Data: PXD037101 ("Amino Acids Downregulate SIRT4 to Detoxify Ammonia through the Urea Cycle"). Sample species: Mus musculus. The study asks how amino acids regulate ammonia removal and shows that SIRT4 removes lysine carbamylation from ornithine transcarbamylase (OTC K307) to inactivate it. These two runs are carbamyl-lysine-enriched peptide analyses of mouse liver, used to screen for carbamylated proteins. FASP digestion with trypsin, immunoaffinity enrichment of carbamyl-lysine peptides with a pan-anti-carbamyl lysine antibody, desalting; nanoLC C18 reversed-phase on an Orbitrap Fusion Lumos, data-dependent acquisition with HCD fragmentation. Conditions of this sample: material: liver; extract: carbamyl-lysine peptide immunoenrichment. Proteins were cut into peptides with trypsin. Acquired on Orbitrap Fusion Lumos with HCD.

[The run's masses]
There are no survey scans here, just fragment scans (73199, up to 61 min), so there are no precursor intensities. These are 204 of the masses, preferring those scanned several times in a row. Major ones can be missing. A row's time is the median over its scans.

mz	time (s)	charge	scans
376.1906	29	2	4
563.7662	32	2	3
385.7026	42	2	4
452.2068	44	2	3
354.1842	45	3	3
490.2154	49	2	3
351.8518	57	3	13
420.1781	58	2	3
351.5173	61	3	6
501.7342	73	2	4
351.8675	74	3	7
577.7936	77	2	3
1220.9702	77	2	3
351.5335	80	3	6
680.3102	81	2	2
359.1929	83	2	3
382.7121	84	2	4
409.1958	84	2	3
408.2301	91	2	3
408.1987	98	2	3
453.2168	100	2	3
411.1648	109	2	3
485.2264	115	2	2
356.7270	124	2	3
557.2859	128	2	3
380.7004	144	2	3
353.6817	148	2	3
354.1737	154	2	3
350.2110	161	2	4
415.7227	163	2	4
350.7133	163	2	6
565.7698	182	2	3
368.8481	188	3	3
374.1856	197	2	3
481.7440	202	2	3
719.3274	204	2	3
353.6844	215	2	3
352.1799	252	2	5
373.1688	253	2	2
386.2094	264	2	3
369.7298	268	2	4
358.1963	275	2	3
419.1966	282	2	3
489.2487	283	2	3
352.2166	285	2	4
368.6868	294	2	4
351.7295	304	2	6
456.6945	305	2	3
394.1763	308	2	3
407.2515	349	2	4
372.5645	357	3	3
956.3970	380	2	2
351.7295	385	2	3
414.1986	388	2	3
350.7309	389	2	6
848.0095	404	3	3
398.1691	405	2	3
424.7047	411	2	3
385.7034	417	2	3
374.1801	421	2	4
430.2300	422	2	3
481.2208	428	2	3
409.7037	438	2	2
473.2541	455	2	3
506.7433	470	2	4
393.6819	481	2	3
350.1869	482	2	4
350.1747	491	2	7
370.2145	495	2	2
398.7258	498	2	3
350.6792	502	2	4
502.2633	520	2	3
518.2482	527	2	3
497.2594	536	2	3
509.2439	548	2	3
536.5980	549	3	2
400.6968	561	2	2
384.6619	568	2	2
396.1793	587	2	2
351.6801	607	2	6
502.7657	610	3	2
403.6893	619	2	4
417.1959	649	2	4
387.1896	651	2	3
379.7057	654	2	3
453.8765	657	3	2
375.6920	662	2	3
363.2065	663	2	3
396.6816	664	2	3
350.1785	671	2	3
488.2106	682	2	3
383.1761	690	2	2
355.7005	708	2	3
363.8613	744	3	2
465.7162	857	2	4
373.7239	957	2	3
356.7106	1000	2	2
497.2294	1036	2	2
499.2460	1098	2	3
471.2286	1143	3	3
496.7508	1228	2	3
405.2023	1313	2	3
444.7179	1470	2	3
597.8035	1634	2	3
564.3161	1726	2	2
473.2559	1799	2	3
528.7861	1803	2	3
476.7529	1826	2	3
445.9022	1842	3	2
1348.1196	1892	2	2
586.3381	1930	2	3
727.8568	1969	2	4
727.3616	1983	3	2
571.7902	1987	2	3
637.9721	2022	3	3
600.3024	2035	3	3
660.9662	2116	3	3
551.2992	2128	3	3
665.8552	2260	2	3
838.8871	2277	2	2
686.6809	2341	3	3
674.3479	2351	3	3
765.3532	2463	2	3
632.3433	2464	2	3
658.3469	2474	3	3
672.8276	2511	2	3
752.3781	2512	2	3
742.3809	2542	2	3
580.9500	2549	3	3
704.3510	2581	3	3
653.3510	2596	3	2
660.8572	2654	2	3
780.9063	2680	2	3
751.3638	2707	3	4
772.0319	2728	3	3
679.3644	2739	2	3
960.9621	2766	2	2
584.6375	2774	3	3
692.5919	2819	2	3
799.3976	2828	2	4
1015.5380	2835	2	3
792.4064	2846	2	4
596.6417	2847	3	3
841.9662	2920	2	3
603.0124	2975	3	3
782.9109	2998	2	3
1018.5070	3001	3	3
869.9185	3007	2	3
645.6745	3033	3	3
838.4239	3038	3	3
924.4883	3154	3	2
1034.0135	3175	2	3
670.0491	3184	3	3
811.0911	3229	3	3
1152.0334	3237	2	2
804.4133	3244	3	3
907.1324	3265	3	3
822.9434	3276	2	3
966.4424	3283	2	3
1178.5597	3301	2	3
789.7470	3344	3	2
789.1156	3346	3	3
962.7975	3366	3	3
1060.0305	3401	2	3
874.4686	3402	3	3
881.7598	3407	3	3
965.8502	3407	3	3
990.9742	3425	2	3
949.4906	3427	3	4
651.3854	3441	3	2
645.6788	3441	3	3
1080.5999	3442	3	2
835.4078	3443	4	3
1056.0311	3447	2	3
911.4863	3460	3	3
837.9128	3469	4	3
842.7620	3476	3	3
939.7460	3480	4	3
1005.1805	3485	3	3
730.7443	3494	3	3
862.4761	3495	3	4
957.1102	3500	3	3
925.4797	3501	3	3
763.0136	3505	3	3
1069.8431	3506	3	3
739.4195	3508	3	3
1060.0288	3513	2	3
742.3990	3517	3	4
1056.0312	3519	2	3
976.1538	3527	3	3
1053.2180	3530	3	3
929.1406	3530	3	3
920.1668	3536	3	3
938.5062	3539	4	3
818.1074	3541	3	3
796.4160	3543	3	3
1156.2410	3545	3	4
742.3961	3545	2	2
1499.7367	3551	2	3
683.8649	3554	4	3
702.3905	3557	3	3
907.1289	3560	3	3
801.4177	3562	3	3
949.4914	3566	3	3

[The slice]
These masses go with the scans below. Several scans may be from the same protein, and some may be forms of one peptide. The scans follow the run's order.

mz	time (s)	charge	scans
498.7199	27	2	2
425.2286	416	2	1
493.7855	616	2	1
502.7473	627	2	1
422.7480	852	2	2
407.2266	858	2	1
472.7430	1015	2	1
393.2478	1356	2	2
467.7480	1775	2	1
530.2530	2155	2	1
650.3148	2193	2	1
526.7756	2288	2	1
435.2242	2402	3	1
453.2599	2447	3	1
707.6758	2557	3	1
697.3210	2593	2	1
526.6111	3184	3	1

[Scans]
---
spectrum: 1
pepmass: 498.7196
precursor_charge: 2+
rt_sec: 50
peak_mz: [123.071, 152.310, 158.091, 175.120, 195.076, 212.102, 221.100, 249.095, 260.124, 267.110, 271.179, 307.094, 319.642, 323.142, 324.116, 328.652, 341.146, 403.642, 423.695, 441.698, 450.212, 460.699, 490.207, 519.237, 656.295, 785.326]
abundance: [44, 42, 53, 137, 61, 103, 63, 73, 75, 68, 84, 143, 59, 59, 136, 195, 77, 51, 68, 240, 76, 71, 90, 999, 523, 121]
Fragment annotation: {"175.120": "y(1)", "519.237": "y(4)", "260.124": "y(4)^2", "656.295": "y(5)", "328.652": "y(5)^2", "785.326": "y(6)", "441.698": "y(7)^2", "212.102": "b(2)", "341.146": "b(3)", "158.091": "y(1)-NH3", "319.642": "y(5)-H2O^2", "195.076": "b(2)-NH3", "324.116": "b(3)-NH3", "490.207": "p-NH3^2", "267.110": "internal-EH"}
Best hit: NPEHPSC[+57.0215]R (very strong, 99%)
Protein: ADP-ribosyl cyclase/cyclic ADP-ribose hydrolase 1 (Cd38, P56528)

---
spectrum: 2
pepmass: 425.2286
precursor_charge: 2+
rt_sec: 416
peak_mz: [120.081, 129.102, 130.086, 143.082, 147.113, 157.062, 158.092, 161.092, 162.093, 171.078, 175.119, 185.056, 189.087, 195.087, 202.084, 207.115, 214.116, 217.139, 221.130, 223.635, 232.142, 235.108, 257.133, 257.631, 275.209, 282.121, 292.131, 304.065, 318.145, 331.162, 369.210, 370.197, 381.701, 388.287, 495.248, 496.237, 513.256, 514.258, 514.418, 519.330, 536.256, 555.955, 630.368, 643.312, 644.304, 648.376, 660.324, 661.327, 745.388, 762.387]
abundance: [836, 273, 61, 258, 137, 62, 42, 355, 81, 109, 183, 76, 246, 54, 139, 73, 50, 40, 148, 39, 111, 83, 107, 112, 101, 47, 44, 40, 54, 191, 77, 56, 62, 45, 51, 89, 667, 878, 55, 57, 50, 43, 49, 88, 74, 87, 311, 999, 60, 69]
Fragment annotation: {"147.113": "y(1)", "275.209": "y(2)", "388.287": "y(3)", "519.330": "y(4)", "648.376": "y(5)", "202.084": "b(2)", "129.102": "y(1)-H2O", "130.086": "y(1)-NH3", "630.368": "y(5)-H2O", "745.388": "y(6)-NH3", "185.056": "b(2)-NH3"}
Best hit: SNEMIKK (strong, 90%)
Protein: Cysteine dioxygenase type 1 (Cdo1, P60334)

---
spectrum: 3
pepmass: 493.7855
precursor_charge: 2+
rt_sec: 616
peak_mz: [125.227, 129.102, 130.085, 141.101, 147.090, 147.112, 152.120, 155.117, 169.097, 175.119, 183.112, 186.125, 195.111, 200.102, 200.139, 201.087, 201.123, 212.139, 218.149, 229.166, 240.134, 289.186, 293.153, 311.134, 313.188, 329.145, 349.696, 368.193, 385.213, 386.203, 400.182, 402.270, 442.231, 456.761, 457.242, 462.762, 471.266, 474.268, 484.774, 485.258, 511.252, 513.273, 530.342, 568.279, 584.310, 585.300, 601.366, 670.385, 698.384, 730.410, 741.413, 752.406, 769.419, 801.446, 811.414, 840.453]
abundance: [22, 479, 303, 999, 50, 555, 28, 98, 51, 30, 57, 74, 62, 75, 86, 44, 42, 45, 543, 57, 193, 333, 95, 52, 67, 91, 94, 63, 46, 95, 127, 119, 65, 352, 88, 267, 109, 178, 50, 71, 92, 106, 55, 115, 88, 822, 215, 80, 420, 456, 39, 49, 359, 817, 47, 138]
Fragment annotation: {"147.112": "y(1)", "218.149": "y(2)", "289.186": "y(3)", "402.270": "y(4)", "329.145": "b(3)", "457.242": "b(4)", "585.300": "b(5)", "293.153": "b(5)^2", "698.384": "b(6)", "349.696": "b(6)^2", "769.419": "b(7)", "385.213": "b(7)^2", "840.453": "b(8)", "129.102": "y(1)-H2O", "130.085": "y(1)-NH3", "200.139": "y(2)-H2O", "201.123": "y(2)-NH3", "311.134": "b(3)-H2O", "670.385": "a(6)", "484.774": "p-H2O^2", "201.087": "internal-EA", "313.188": "internal-QLA"}
Best hit: QEAKQLAAK (very strong, 99%)
Protein: Interferon-induced, double-stranded RNA-activated protein kinase (Eif2ak2, Q03963)

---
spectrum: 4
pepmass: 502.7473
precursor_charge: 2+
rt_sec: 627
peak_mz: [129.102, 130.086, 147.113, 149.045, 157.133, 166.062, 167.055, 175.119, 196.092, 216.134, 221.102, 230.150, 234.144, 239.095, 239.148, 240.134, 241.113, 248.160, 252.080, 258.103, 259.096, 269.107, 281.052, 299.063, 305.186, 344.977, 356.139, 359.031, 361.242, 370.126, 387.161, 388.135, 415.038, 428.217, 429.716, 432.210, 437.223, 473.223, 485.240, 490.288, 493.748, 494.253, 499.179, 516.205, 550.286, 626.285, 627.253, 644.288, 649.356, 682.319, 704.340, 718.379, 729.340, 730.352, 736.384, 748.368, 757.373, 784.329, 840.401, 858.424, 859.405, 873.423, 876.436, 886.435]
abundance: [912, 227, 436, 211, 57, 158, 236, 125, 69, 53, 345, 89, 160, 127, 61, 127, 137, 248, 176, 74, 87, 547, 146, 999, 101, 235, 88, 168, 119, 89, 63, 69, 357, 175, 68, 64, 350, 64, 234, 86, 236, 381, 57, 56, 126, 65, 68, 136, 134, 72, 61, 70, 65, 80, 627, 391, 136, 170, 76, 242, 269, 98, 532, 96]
Fragment annotation: {"147.113": "y(1)", "234.144": "y(2)", "305.186": "y(3)", "550.286": "y(6)", "649.356": "y(7)", "736.384": "y(8)", "437.223": "y(9)^2", "269.107": "b(2)", "356.139": "b(3)", "129.102": "y(1)-H2O", "130.086": "y(1)-NH3", "216.134": "y(2)-H2O", "718.379": "y(8)-H2O", "428.217": "y(9)-H2O^2", "241.113": "a(2)", "493.748": "p-H2O^2"}
Best hit: MHSVSSAASK (very strong, 99%)
Protein: Aftiphilin (Aftph, Q80WT5)
Further peaks fit a co-eluting peptide: KQEEELTK (2+, m/z 502.77): y(2) 248.160, y(3) 361.242, y(4) 490.288, b(5) 644.288, y(6) 748.368, b(6) 757.373, b(7) 858.424, y(7) 876.436

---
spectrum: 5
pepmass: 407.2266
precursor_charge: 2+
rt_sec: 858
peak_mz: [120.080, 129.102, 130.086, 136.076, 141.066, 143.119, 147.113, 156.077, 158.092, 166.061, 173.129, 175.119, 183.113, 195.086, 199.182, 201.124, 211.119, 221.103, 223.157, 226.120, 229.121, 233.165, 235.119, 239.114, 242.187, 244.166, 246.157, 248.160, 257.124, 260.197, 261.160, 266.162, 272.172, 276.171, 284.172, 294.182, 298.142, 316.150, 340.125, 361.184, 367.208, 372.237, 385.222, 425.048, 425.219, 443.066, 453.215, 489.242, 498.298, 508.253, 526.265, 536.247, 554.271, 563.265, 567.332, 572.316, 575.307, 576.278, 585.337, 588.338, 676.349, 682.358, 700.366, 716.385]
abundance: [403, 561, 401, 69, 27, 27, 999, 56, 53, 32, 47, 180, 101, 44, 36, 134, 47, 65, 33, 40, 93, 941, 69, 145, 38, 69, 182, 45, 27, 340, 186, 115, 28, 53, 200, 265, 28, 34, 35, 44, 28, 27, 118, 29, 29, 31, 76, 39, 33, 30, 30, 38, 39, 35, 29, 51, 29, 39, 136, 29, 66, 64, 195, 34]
Fragment annotation: {"147.113": "y(1)", "284.172": "y(2)", "385.222": "y(3)", "498.298": "y(4)", "585.337": "y(5)", "700.366": "y(6)", "229.121": "b(2)", "316.150": "b(3)", "129.102": "y(1)-H2O", "130.086": "y(1)-NH3", "266.162": "y(2)-H2O", "367.208": "y(3)-H2O", "567.332": "y(5)-H2O", "682.358": "y(6)-H2O", "298.142": "b(3)-H2O", "201.124": "a(2)"}
Best hit: LDSLTHK (very strong, 99%)
Protein: Chloride channel CLIC-like protein 1 (Clcc1, Q99LI2)

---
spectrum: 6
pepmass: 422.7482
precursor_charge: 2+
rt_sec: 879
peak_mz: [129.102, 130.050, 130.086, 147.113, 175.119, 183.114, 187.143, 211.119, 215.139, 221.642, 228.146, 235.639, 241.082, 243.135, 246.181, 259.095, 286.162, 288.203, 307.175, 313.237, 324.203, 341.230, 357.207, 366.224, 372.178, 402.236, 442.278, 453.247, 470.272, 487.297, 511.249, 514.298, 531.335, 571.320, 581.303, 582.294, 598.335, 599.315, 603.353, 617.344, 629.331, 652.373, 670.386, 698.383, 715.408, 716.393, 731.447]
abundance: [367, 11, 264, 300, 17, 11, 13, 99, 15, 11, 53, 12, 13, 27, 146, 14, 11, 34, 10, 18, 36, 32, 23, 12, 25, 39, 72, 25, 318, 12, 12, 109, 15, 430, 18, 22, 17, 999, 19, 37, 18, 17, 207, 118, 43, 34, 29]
Fragment annotation: {"147.113": "y(1)", "246.181": "y(2)", "617.344": "y(5)", "228.146": "b(2)", "341.230": "b(3)", "470.272": "b(4)", "235.639": "b(4)^2", "599.315": "b(5)", "698.383": "b(6)", "129.102": "y(1)-H2O", "130.086": "y(1)-NH3", "211.119": "b(2)-NH3", "324.203": "b(3)-NH3", "453.247": "b(4)-NH3", "581.303": "b(5)-H2O", "313.237": "a(3)", "442.278": "a(4)", "571.320": "a(5)", "670.386": "a(6)", "215.139": "internal-LE-CO", "243.135": "internal-LE", "372.178": "internal-LEE"}
Best hit: ARLEEVK (strong, 95%)
Protein: Endoplasmic reticulum aminopeptidase 1 (Erap1, Q9EQH2) (or a close relative)

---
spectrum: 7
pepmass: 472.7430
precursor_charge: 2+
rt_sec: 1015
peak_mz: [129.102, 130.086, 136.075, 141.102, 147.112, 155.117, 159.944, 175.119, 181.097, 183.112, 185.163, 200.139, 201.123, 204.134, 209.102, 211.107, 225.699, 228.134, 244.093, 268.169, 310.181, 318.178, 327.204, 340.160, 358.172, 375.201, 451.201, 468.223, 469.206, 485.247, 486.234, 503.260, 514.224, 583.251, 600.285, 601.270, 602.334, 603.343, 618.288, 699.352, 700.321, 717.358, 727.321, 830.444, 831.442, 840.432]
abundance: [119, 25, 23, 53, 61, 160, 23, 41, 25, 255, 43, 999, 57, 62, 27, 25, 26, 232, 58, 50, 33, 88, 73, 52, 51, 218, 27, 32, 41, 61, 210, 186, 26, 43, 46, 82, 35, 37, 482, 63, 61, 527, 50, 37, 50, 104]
Fragment annotation: {"147.112": "y(1)", "204.134": "y(2)", "318.178": "y(3)", "375.201": "y(4)", "503.260": "y(5)", "618.288": "y(6)", "717.358": "y(7)", "830.444": "y(8)", "228.134": "b(2)", "327.204": "b(3)", "129.102": "y(1)-H2O", "130.086": "y(1)-NH3", "358.172": "y(4)-NH3", "486.234": "y(5)-NH3", "600.285": "y(6)-H2O", "601.270": "y(6)-NH3", "699.352": "y(7)-H2O", "700.321": "y(7)-NH3", "211.107": "b(2)-NH3", "310.181": "b(3)-NH3", "200.139": "a(2)", "244.093": "internal-DQ"}
Best hit: NLVDQGNGK (very strong, 99%)
Protein: Cysteine dioxygenase type 1 (Cdo1, P60334)

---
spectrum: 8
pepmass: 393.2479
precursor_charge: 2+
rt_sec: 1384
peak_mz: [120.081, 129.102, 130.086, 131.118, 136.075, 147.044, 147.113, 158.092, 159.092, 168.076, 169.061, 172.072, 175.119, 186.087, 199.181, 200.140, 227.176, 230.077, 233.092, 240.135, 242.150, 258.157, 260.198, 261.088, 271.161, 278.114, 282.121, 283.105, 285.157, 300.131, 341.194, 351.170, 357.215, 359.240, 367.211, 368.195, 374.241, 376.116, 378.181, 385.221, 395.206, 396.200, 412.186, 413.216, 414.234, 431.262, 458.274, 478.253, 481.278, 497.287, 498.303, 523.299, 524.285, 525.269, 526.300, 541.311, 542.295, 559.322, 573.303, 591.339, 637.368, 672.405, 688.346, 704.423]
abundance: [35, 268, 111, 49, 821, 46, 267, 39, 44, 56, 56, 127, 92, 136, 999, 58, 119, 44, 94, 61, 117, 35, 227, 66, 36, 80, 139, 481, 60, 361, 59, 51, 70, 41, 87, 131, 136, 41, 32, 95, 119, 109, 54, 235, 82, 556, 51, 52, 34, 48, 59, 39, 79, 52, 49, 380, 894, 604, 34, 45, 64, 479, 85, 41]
Fragment annotation: {"147.113": "y(1)", "260.198": "y(2)", "374.241": "y(3)", "431.262": "y(4)", "559.322": "y(5)", "672.405": "y(6)", "227.176": "b(2)", "526.300": "b(5)", "129.102": "y(1)-H2O", "130.086": "y(1)-NH3", "357.215": "y(3)-NH3", "414.234": "y(4)-NH3", "542.295": "y(5)-NH3", "199.181": "a(2)", "498.303": "a(5)", "158.092": "internal-QG-CO", "172.072": "internal-GN", "186.087": "internal-QG", "242.150": "internal-LQ", "285.157": "internal-GNL", "300.131": "internal-QGN", "413.216": "internal-LQGN"}
Best hit: LLQGNLK (very strong, 99%)
Protein: Cysteine dioxygenase type 1 (Cdo1, P60334)

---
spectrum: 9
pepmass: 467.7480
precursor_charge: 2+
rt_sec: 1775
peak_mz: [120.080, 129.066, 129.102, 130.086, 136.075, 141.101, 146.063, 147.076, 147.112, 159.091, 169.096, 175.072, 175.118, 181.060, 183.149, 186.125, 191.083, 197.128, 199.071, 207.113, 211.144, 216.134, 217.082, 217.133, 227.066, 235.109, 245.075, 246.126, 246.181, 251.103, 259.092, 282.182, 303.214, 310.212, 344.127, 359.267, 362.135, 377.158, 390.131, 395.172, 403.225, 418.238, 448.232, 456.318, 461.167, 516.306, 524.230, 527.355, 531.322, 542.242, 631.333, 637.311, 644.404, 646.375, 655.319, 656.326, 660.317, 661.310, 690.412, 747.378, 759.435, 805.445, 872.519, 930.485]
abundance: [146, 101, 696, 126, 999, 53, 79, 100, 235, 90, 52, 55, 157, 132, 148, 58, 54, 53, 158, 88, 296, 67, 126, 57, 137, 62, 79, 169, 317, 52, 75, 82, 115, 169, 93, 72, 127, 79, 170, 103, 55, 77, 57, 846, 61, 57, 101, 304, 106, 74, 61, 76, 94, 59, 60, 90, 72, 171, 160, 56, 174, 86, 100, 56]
Fragment annotation: {"147.112": "y(1)", "246.181": "y(2)", "359.267": "y(3)", "456.318": "y(4)", "527.355": "y(5)", "690.412": "y(6)", "805.445": "y(7)", "403.225": "y(7)^2", "245.075": "b(2)", "129.102": "y(1)-H2O", "130.086": "y(1)-NH3", "227.066": "b(2)-H2O", "390.131": "b(3)-H2O", "461.167": "b(4)-H2O", "217.082": "a(2)", "141.101": "internal-AP-CO", "169.096": "internal-AP", "183.149": "internal-PL-CO", "207.113": "internal-YA-CO", "211.144": "internal-PL", "235.109": "internal-YA", "282.182": "internal-APL", "310.212": "internal-PLV", "136.075": "immonium Y"}
Best hit: EDYAPLVK (very strong, 99%)
Protein: ADP-ribosyl cyclase/cyclic ADP-ribose hydrolase 1 (Cd38, P56528)

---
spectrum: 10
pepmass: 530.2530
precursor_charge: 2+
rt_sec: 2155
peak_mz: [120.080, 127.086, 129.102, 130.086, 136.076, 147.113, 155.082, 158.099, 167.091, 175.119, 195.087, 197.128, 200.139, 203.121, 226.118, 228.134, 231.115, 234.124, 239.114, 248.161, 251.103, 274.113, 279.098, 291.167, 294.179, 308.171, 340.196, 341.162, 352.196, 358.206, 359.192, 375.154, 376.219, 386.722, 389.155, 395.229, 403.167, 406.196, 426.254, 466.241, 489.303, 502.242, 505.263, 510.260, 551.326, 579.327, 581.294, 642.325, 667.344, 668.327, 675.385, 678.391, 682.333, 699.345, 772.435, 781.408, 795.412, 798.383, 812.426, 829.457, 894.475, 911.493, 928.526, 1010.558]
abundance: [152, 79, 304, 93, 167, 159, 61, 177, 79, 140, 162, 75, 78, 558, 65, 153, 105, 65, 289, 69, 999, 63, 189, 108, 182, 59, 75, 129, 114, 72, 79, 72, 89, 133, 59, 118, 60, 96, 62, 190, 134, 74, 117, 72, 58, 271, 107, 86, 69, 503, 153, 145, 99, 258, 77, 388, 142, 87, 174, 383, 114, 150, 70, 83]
Fragment annotation: {"147.113": "y(1)", "294.179": "y(2)", "395.229": "y(3)", "510.260": "y(4)", "581.294": "y(5)", "668.327": "y(6)", "781.408": "y(7)", "279.098": "b(2)", "129.102": "y(1)-H2O", "130.086": "y(1)-NH3", "251.103": "a(2)", "375.154": "internal-SADT", "120.080": "immonium F", "136.076": "immonium Y"}
Best hit: DYLSADTFK (very strong, 99%)
Protein: Endoplasmic reticulum aminopeptidase 1 (Erap1, Q9EQH2)

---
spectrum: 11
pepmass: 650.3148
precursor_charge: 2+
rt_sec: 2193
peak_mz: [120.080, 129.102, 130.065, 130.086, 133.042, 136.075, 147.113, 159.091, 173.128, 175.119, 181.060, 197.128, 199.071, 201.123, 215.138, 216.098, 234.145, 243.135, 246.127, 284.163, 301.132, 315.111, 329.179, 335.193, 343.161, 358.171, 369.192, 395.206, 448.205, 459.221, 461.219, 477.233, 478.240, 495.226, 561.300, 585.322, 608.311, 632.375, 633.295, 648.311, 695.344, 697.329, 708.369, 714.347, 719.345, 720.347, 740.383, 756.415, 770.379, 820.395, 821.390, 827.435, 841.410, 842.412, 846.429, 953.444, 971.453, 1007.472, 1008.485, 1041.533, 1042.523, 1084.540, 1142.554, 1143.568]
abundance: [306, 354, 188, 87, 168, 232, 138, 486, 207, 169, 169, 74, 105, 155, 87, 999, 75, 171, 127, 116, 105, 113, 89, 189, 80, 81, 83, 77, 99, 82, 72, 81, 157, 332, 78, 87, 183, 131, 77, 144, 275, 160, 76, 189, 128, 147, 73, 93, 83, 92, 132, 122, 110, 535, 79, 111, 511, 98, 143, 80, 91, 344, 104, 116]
Fragment annotation: {"147.113": "y(1)", "234.145": "y(2)", "335.193": "y(3)", "495.226": "y(4)", "608.311": "y(5)", "695.344": "y(6)", "842.412": "y(7)", "971.453": "y(8)", "1084.540": "y(9)", "216.098": "b(2)", "329.179": "b(3)", "129.102": "y(1)-H2O", "130.086": "y(1)-NH3", "953.444": "y(8)-H2O", "199.071": "b(2)-NH3", "173.128": "internal-SL-CO", "201.123": "internal-SL", "215.138": "internal-IE-CO", "243.135": "internal-IE", "477.233": "internal-IEFS", "120.080": "immonium F", "133.042": "immonium C(cam)"}
Best hit: SQIEFSLC[+57.0215]TSK (very strong, 99%)
Protein: Endoplasmic reticulum aminopeptidase 1 (Erap1, Q9EQH2)

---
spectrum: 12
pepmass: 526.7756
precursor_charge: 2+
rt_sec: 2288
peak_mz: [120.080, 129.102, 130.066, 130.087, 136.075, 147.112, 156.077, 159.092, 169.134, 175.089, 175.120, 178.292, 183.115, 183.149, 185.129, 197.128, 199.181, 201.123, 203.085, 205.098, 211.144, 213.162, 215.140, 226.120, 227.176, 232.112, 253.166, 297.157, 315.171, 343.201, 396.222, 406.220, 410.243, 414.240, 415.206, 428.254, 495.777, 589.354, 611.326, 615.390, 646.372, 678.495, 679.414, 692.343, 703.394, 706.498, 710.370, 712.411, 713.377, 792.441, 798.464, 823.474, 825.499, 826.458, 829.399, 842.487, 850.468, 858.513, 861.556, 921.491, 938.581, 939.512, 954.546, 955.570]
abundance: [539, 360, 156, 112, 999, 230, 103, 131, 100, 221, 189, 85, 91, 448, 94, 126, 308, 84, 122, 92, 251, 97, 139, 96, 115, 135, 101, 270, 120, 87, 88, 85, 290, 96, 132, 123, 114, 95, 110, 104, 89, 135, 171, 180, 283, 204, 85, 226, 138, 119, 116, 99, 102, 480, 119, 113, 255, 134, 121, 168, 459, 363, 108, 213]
Fragment annotation: {"147.112": "y(1)", "646.372": "y(6)", "703.394": "y(7)", "850.468": "y(8)", "921.491": "y(9)", "203.085": "b(2)", "692.343": "b(7)", "129.102": "y(1)-H2O", "130.087": "y(1)-NH3", "343.201": "y(3)-H2O", "175.089": "a(2)", "120.080": "immonium F"}
Best hit: MAFGATLDVK (very strong, 99%)
Protein: Protein transport protein Sec23B (Sec23b, Q9D662)

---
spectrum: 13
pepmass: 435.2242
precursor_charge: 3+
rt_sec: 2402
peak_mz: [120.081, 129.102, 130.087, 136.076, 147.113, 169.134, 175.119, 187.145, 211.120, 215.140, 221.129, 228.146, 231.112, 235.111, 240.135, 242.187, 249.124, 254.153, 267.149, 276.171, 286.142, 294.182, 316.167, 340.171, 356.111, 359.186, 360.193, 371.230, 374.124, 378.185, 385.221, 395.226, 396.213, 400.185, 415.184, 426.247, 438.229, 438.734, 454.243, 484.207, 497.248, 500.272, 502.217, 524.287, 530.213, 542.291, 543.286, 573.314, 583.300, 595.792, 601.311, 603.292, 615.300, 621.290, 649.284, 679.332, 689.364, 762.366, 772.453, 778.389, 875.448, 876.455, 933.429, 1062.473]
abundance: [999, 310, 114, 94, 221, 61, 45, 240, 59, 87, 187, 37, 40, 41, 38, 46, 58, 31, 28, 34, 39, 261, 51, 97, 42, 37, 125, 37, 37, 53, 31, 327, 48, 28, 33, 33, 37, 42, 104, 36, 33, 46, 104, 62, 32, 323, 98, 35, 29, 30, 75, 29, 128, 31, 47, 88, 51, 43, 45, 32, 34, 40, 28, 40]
Fragment annotation: {"147.113": "y(1)", "294.182": "y(2)", "395.226": "y(3)", "542.291": "y(4)", "689.364": "y(5)", "933.429": "y(7)", "1062.473": "y(8)", "595.792": "y(9)^2", "242.187": "b(2)", "371.230": "b(3)", "500.272": "b(4)", "615.300": "b(5)", "762.366": "b(6)", "129.102": "y(1)-H2O", "130.087": "y(1)-NH3", "276.171": "y(2)-H2O", "524.287": "y(4)-H2O", "221.129": "internal-FT-CO", "231.112": "internal-FT-H2O", "249.124": "internal-FT", "502.217": "internal-KEED", "120.081": "immonium F"}
Best hit: IKEEDFFTFK (very strong, 99%)
Protein: UDP-glucuronosyltransferase (Ugt1a5, B2RT14)

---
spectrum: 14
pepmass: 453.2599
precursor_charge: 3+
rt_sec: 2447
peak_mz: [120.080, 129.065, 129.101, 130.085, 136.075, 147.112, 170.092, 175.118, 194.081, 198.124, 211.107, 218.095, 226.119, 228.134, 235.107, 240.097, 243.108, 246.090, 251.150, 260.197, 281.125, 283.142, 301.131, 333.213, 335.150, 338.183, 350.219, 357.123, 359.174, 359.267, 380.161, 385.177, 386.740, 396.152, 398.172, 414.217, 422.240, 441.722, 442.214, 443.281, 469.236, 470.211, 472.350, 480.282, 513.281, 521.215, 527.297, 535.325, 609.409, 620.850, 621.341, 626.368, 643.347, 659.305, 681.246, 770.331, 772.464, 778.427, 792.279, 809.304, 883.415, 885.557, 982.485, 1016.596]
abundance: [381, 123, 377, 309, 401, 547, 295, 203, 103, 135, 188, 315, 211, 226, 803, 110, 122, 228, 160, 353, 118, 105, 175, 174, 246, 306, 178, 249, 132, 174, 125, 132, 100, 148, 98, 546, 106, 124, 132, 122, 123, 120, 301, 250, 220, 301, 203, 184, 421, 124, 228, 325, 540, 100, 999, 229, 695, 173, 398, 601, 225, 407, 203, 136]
Fragment annotation: {"147.112": "y(1)", "260.197": "y(2)", "359.267": "y(3)", "472.350": "y(4)", "609.409": "y(5)", "772.464": "y(6)", "386.740": "y(6)^2", "885.557": "y(7)", "443.281": "y(7)^2", "1016.596": "y(8)", "228.134": "b(2)", "129.101": "y(1)-H2O", "130.085": "y(1)-NH3", "621.341": "y(10)-NH3^2", "211.107": "b(2)-NH3", "982.485": "b(8)-NH3", "350.219": "internal-HLV", "359.174": "internal-NML", "513.281": "internal-YHLV", "527.297": "internal-LYHL", "136.075": "immonium Y"}
Best hit: VQNMLYHLVLK (very strong, 99%)
Protein: UDP-glucuronosyltransferase (Ugt1a5, B2RT14)

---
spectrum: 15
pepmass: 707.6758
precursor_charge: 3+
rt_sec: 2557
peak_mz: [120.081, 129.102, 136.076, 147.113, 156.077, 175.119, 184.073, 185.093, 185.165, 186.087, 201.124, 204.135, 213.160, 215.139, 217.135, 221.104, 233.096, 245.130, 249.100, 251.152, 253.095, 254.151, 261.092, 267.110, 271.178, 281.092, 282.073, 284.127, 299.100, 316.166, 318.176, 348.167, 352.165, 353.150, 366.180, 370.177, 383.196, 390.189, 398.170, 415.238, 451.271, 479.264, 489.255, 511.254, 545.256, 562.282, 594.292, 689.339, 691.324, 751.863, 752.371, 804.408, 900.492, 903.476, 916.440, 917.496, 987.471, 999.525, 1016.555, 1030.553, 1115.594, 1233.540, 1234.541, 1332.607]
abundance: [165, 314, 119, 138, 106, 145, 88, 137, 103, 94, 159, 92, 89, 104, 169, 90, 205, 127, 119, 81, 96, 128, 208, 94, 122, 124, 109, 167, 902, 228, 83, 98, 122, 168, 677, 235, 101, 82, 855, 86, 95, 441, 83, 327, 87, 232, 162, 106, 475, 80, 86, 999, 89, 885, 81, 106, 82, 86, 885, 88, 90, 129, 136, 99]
Fragment annotation: none
Best hit: no reliable match

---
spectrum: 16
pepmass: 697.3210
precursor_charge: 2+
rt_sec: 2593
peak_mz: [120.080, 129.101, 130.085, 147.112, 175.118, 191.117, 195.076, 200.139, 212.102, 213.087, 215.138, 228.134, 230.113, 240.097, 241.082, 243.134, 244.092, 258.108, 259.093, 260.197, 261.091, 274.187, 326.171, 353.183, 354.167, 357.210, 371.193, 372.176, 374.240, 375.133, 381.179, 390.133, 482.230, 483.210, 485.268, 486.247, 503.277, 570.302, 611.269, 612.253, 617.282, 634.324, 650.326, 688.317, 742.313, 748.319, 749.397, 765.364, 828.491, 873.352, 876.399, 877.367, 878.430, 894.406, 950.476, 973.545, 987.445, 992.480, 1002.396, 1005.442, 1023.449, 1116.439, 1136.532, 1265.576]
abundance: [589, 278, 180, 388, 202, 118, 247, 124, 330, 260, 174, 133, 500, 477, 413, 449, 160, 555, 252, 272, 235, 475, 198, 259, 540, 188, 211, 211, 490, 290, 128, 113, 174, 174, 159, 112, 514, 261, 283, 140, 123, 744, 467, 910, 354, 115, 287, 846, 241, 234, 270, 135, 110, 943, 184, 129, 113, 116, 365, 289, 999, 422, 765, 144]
Fragment annotation: {"147.112": "y(1)", "260.197": "y(2)", "374.240": "y(3)", "634.324": "y(5)", "765.364": "y(6)", "894.406": "y(7)", "1023.449": "y(8)", "1136.532": "y(9)", "1265.576": "y(10)", "258.108": "b(2)", "371.193": "b(3)", "129.101": "y(1)-H2O", "130.085": "y(1)-NH3", "357.210": "y(3)-NH3", "485.268": "y(4)-H2O", "876.399": "y(7)-H2O", "1005.442": "y(8)-H2O", "240.097": "b(2)-H2O", "241.082": "b(2)-NH3", "353.183": "b(3)-H2O", "354.167": "b(3)-NH3", "482.230": "b(4)-H2O", "483.210": "b(4)-NH3", "611.269": "b(5)-H2O", "612.253": "b(5)-NH3", "742.313": "b(6)-H2O", "873.352": "b(7)-H2O", "1002.396": "b(8)-H2O", "1116.439": "b(9)-H2O", "230.113": "a(2)", "688.317": "p-H2O^2", "200.139": "internal-NL-CO", "215.138": "internal-EL-CO", "228.134": "internal-NL", "243.134": "internal-EL", "244.092": "internal-EN", "259.093": "internal-EE", "261.091": "internal-EM", "372.176": "internal-ELE", "375.133": "internal-MEN", "390.133": "internal-EEM"}
Best hit: QELEEMMENLK (very strong, 99%)
Protein: UDP-glucuronosyltransferase (Ugt1a5, B2RT14)

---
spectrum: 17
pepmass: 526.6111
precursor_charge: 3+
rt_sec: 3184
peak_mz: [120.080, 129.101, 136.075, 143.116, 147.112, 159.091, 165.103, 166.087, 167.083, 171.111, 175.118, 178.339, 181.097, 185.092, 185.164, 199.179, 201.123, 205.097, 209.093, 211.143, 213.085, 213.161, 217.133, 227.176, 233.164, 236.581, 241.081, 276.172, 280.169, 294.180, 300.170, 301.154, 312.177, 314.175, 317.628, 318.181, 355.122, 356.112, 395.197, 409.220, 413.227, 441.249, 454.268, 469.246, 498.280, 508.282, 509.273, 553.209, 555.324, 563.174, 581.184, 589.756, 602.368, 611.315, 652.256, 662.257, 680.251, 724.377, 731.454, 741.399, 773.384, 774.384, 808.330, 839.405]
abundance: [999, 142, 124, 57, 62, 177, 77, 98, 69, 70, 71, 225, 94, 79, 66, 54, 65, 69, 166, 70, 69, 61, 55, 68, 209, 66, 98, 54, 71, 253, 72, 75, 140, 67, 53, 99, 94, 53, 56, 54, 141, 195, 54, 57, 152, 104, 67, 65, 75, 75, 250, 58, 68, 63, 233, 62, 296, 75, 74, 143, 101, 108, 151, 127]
Fragment annotation: none
Best hit: no peptide assigned

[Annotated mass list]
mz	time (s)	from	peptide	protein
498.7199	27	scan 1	NPEHPSC[+57.0215]R	Cd38
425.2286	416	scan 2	SNEMIKK	Cdo1
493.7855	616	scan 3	QEAKQLAAK	Eif2ak2
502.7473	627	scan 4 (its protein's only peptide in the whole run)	MHSVSSAASK	Aftph (rests on one peptide)
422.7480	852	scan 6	ARLEEVK	Erap1 (or a close relative)
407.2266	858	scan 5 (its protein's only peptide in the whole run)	LDSLTHK	Clcc1 (rests on one peptide)
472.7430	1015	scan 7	NLVDQGNGK	Cdo1
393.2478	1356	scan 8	LLQGNLK	Cdo1
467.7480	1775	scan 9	EDYAPLVK	Cd38
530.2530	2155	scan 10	DYLSADTFK	Erap1
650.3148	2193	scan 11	SQIEFSLC[+57.0215]TSK	Erap1
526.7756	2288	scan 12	MAFGATLDVK	Sec23b
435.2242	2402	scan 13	IKEEDFFTFK	Ugt1a5
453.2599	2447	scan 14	VQNMLYHLVLK	Ugt1a5
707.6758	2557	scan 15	no label	-
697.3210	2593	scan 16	QELEEMMENLK	Ugt1a5
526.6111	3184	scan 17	no label	-

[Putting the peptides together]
- Scans 1 and 9: 2 peptides of ADP-ribosyl cyclase/cyclic ADP-ribose hydrolase 1 (Cd38, P56528). These scans cover residues 108-115 and 294-301 of its 304 residues.
- Scans 2, 7 and 8: 3 peptides of Cysteine dioxygenase type 1 (Cdo1, P60334). These scans cover residues 61-69, 97-103 and 114-120 of its 200 residues.
- Scans 6, 10 and 11: 3 peptides of Endoplasmic reticulum aminopeptidase 1 (Erap1, Q9EQH2). These scans cover residues 439-447, 788-798 and 875-881 of its 930 residues. 1 of the peptides could also come from a close relative.
- Scans 13, 14 and 16: 3 peptides of UDP-glucuronosyltransferase (Ugt1a5, B2RT14). These scans cover residues 65-74, 83-93 and 206-216 of its 529 residues.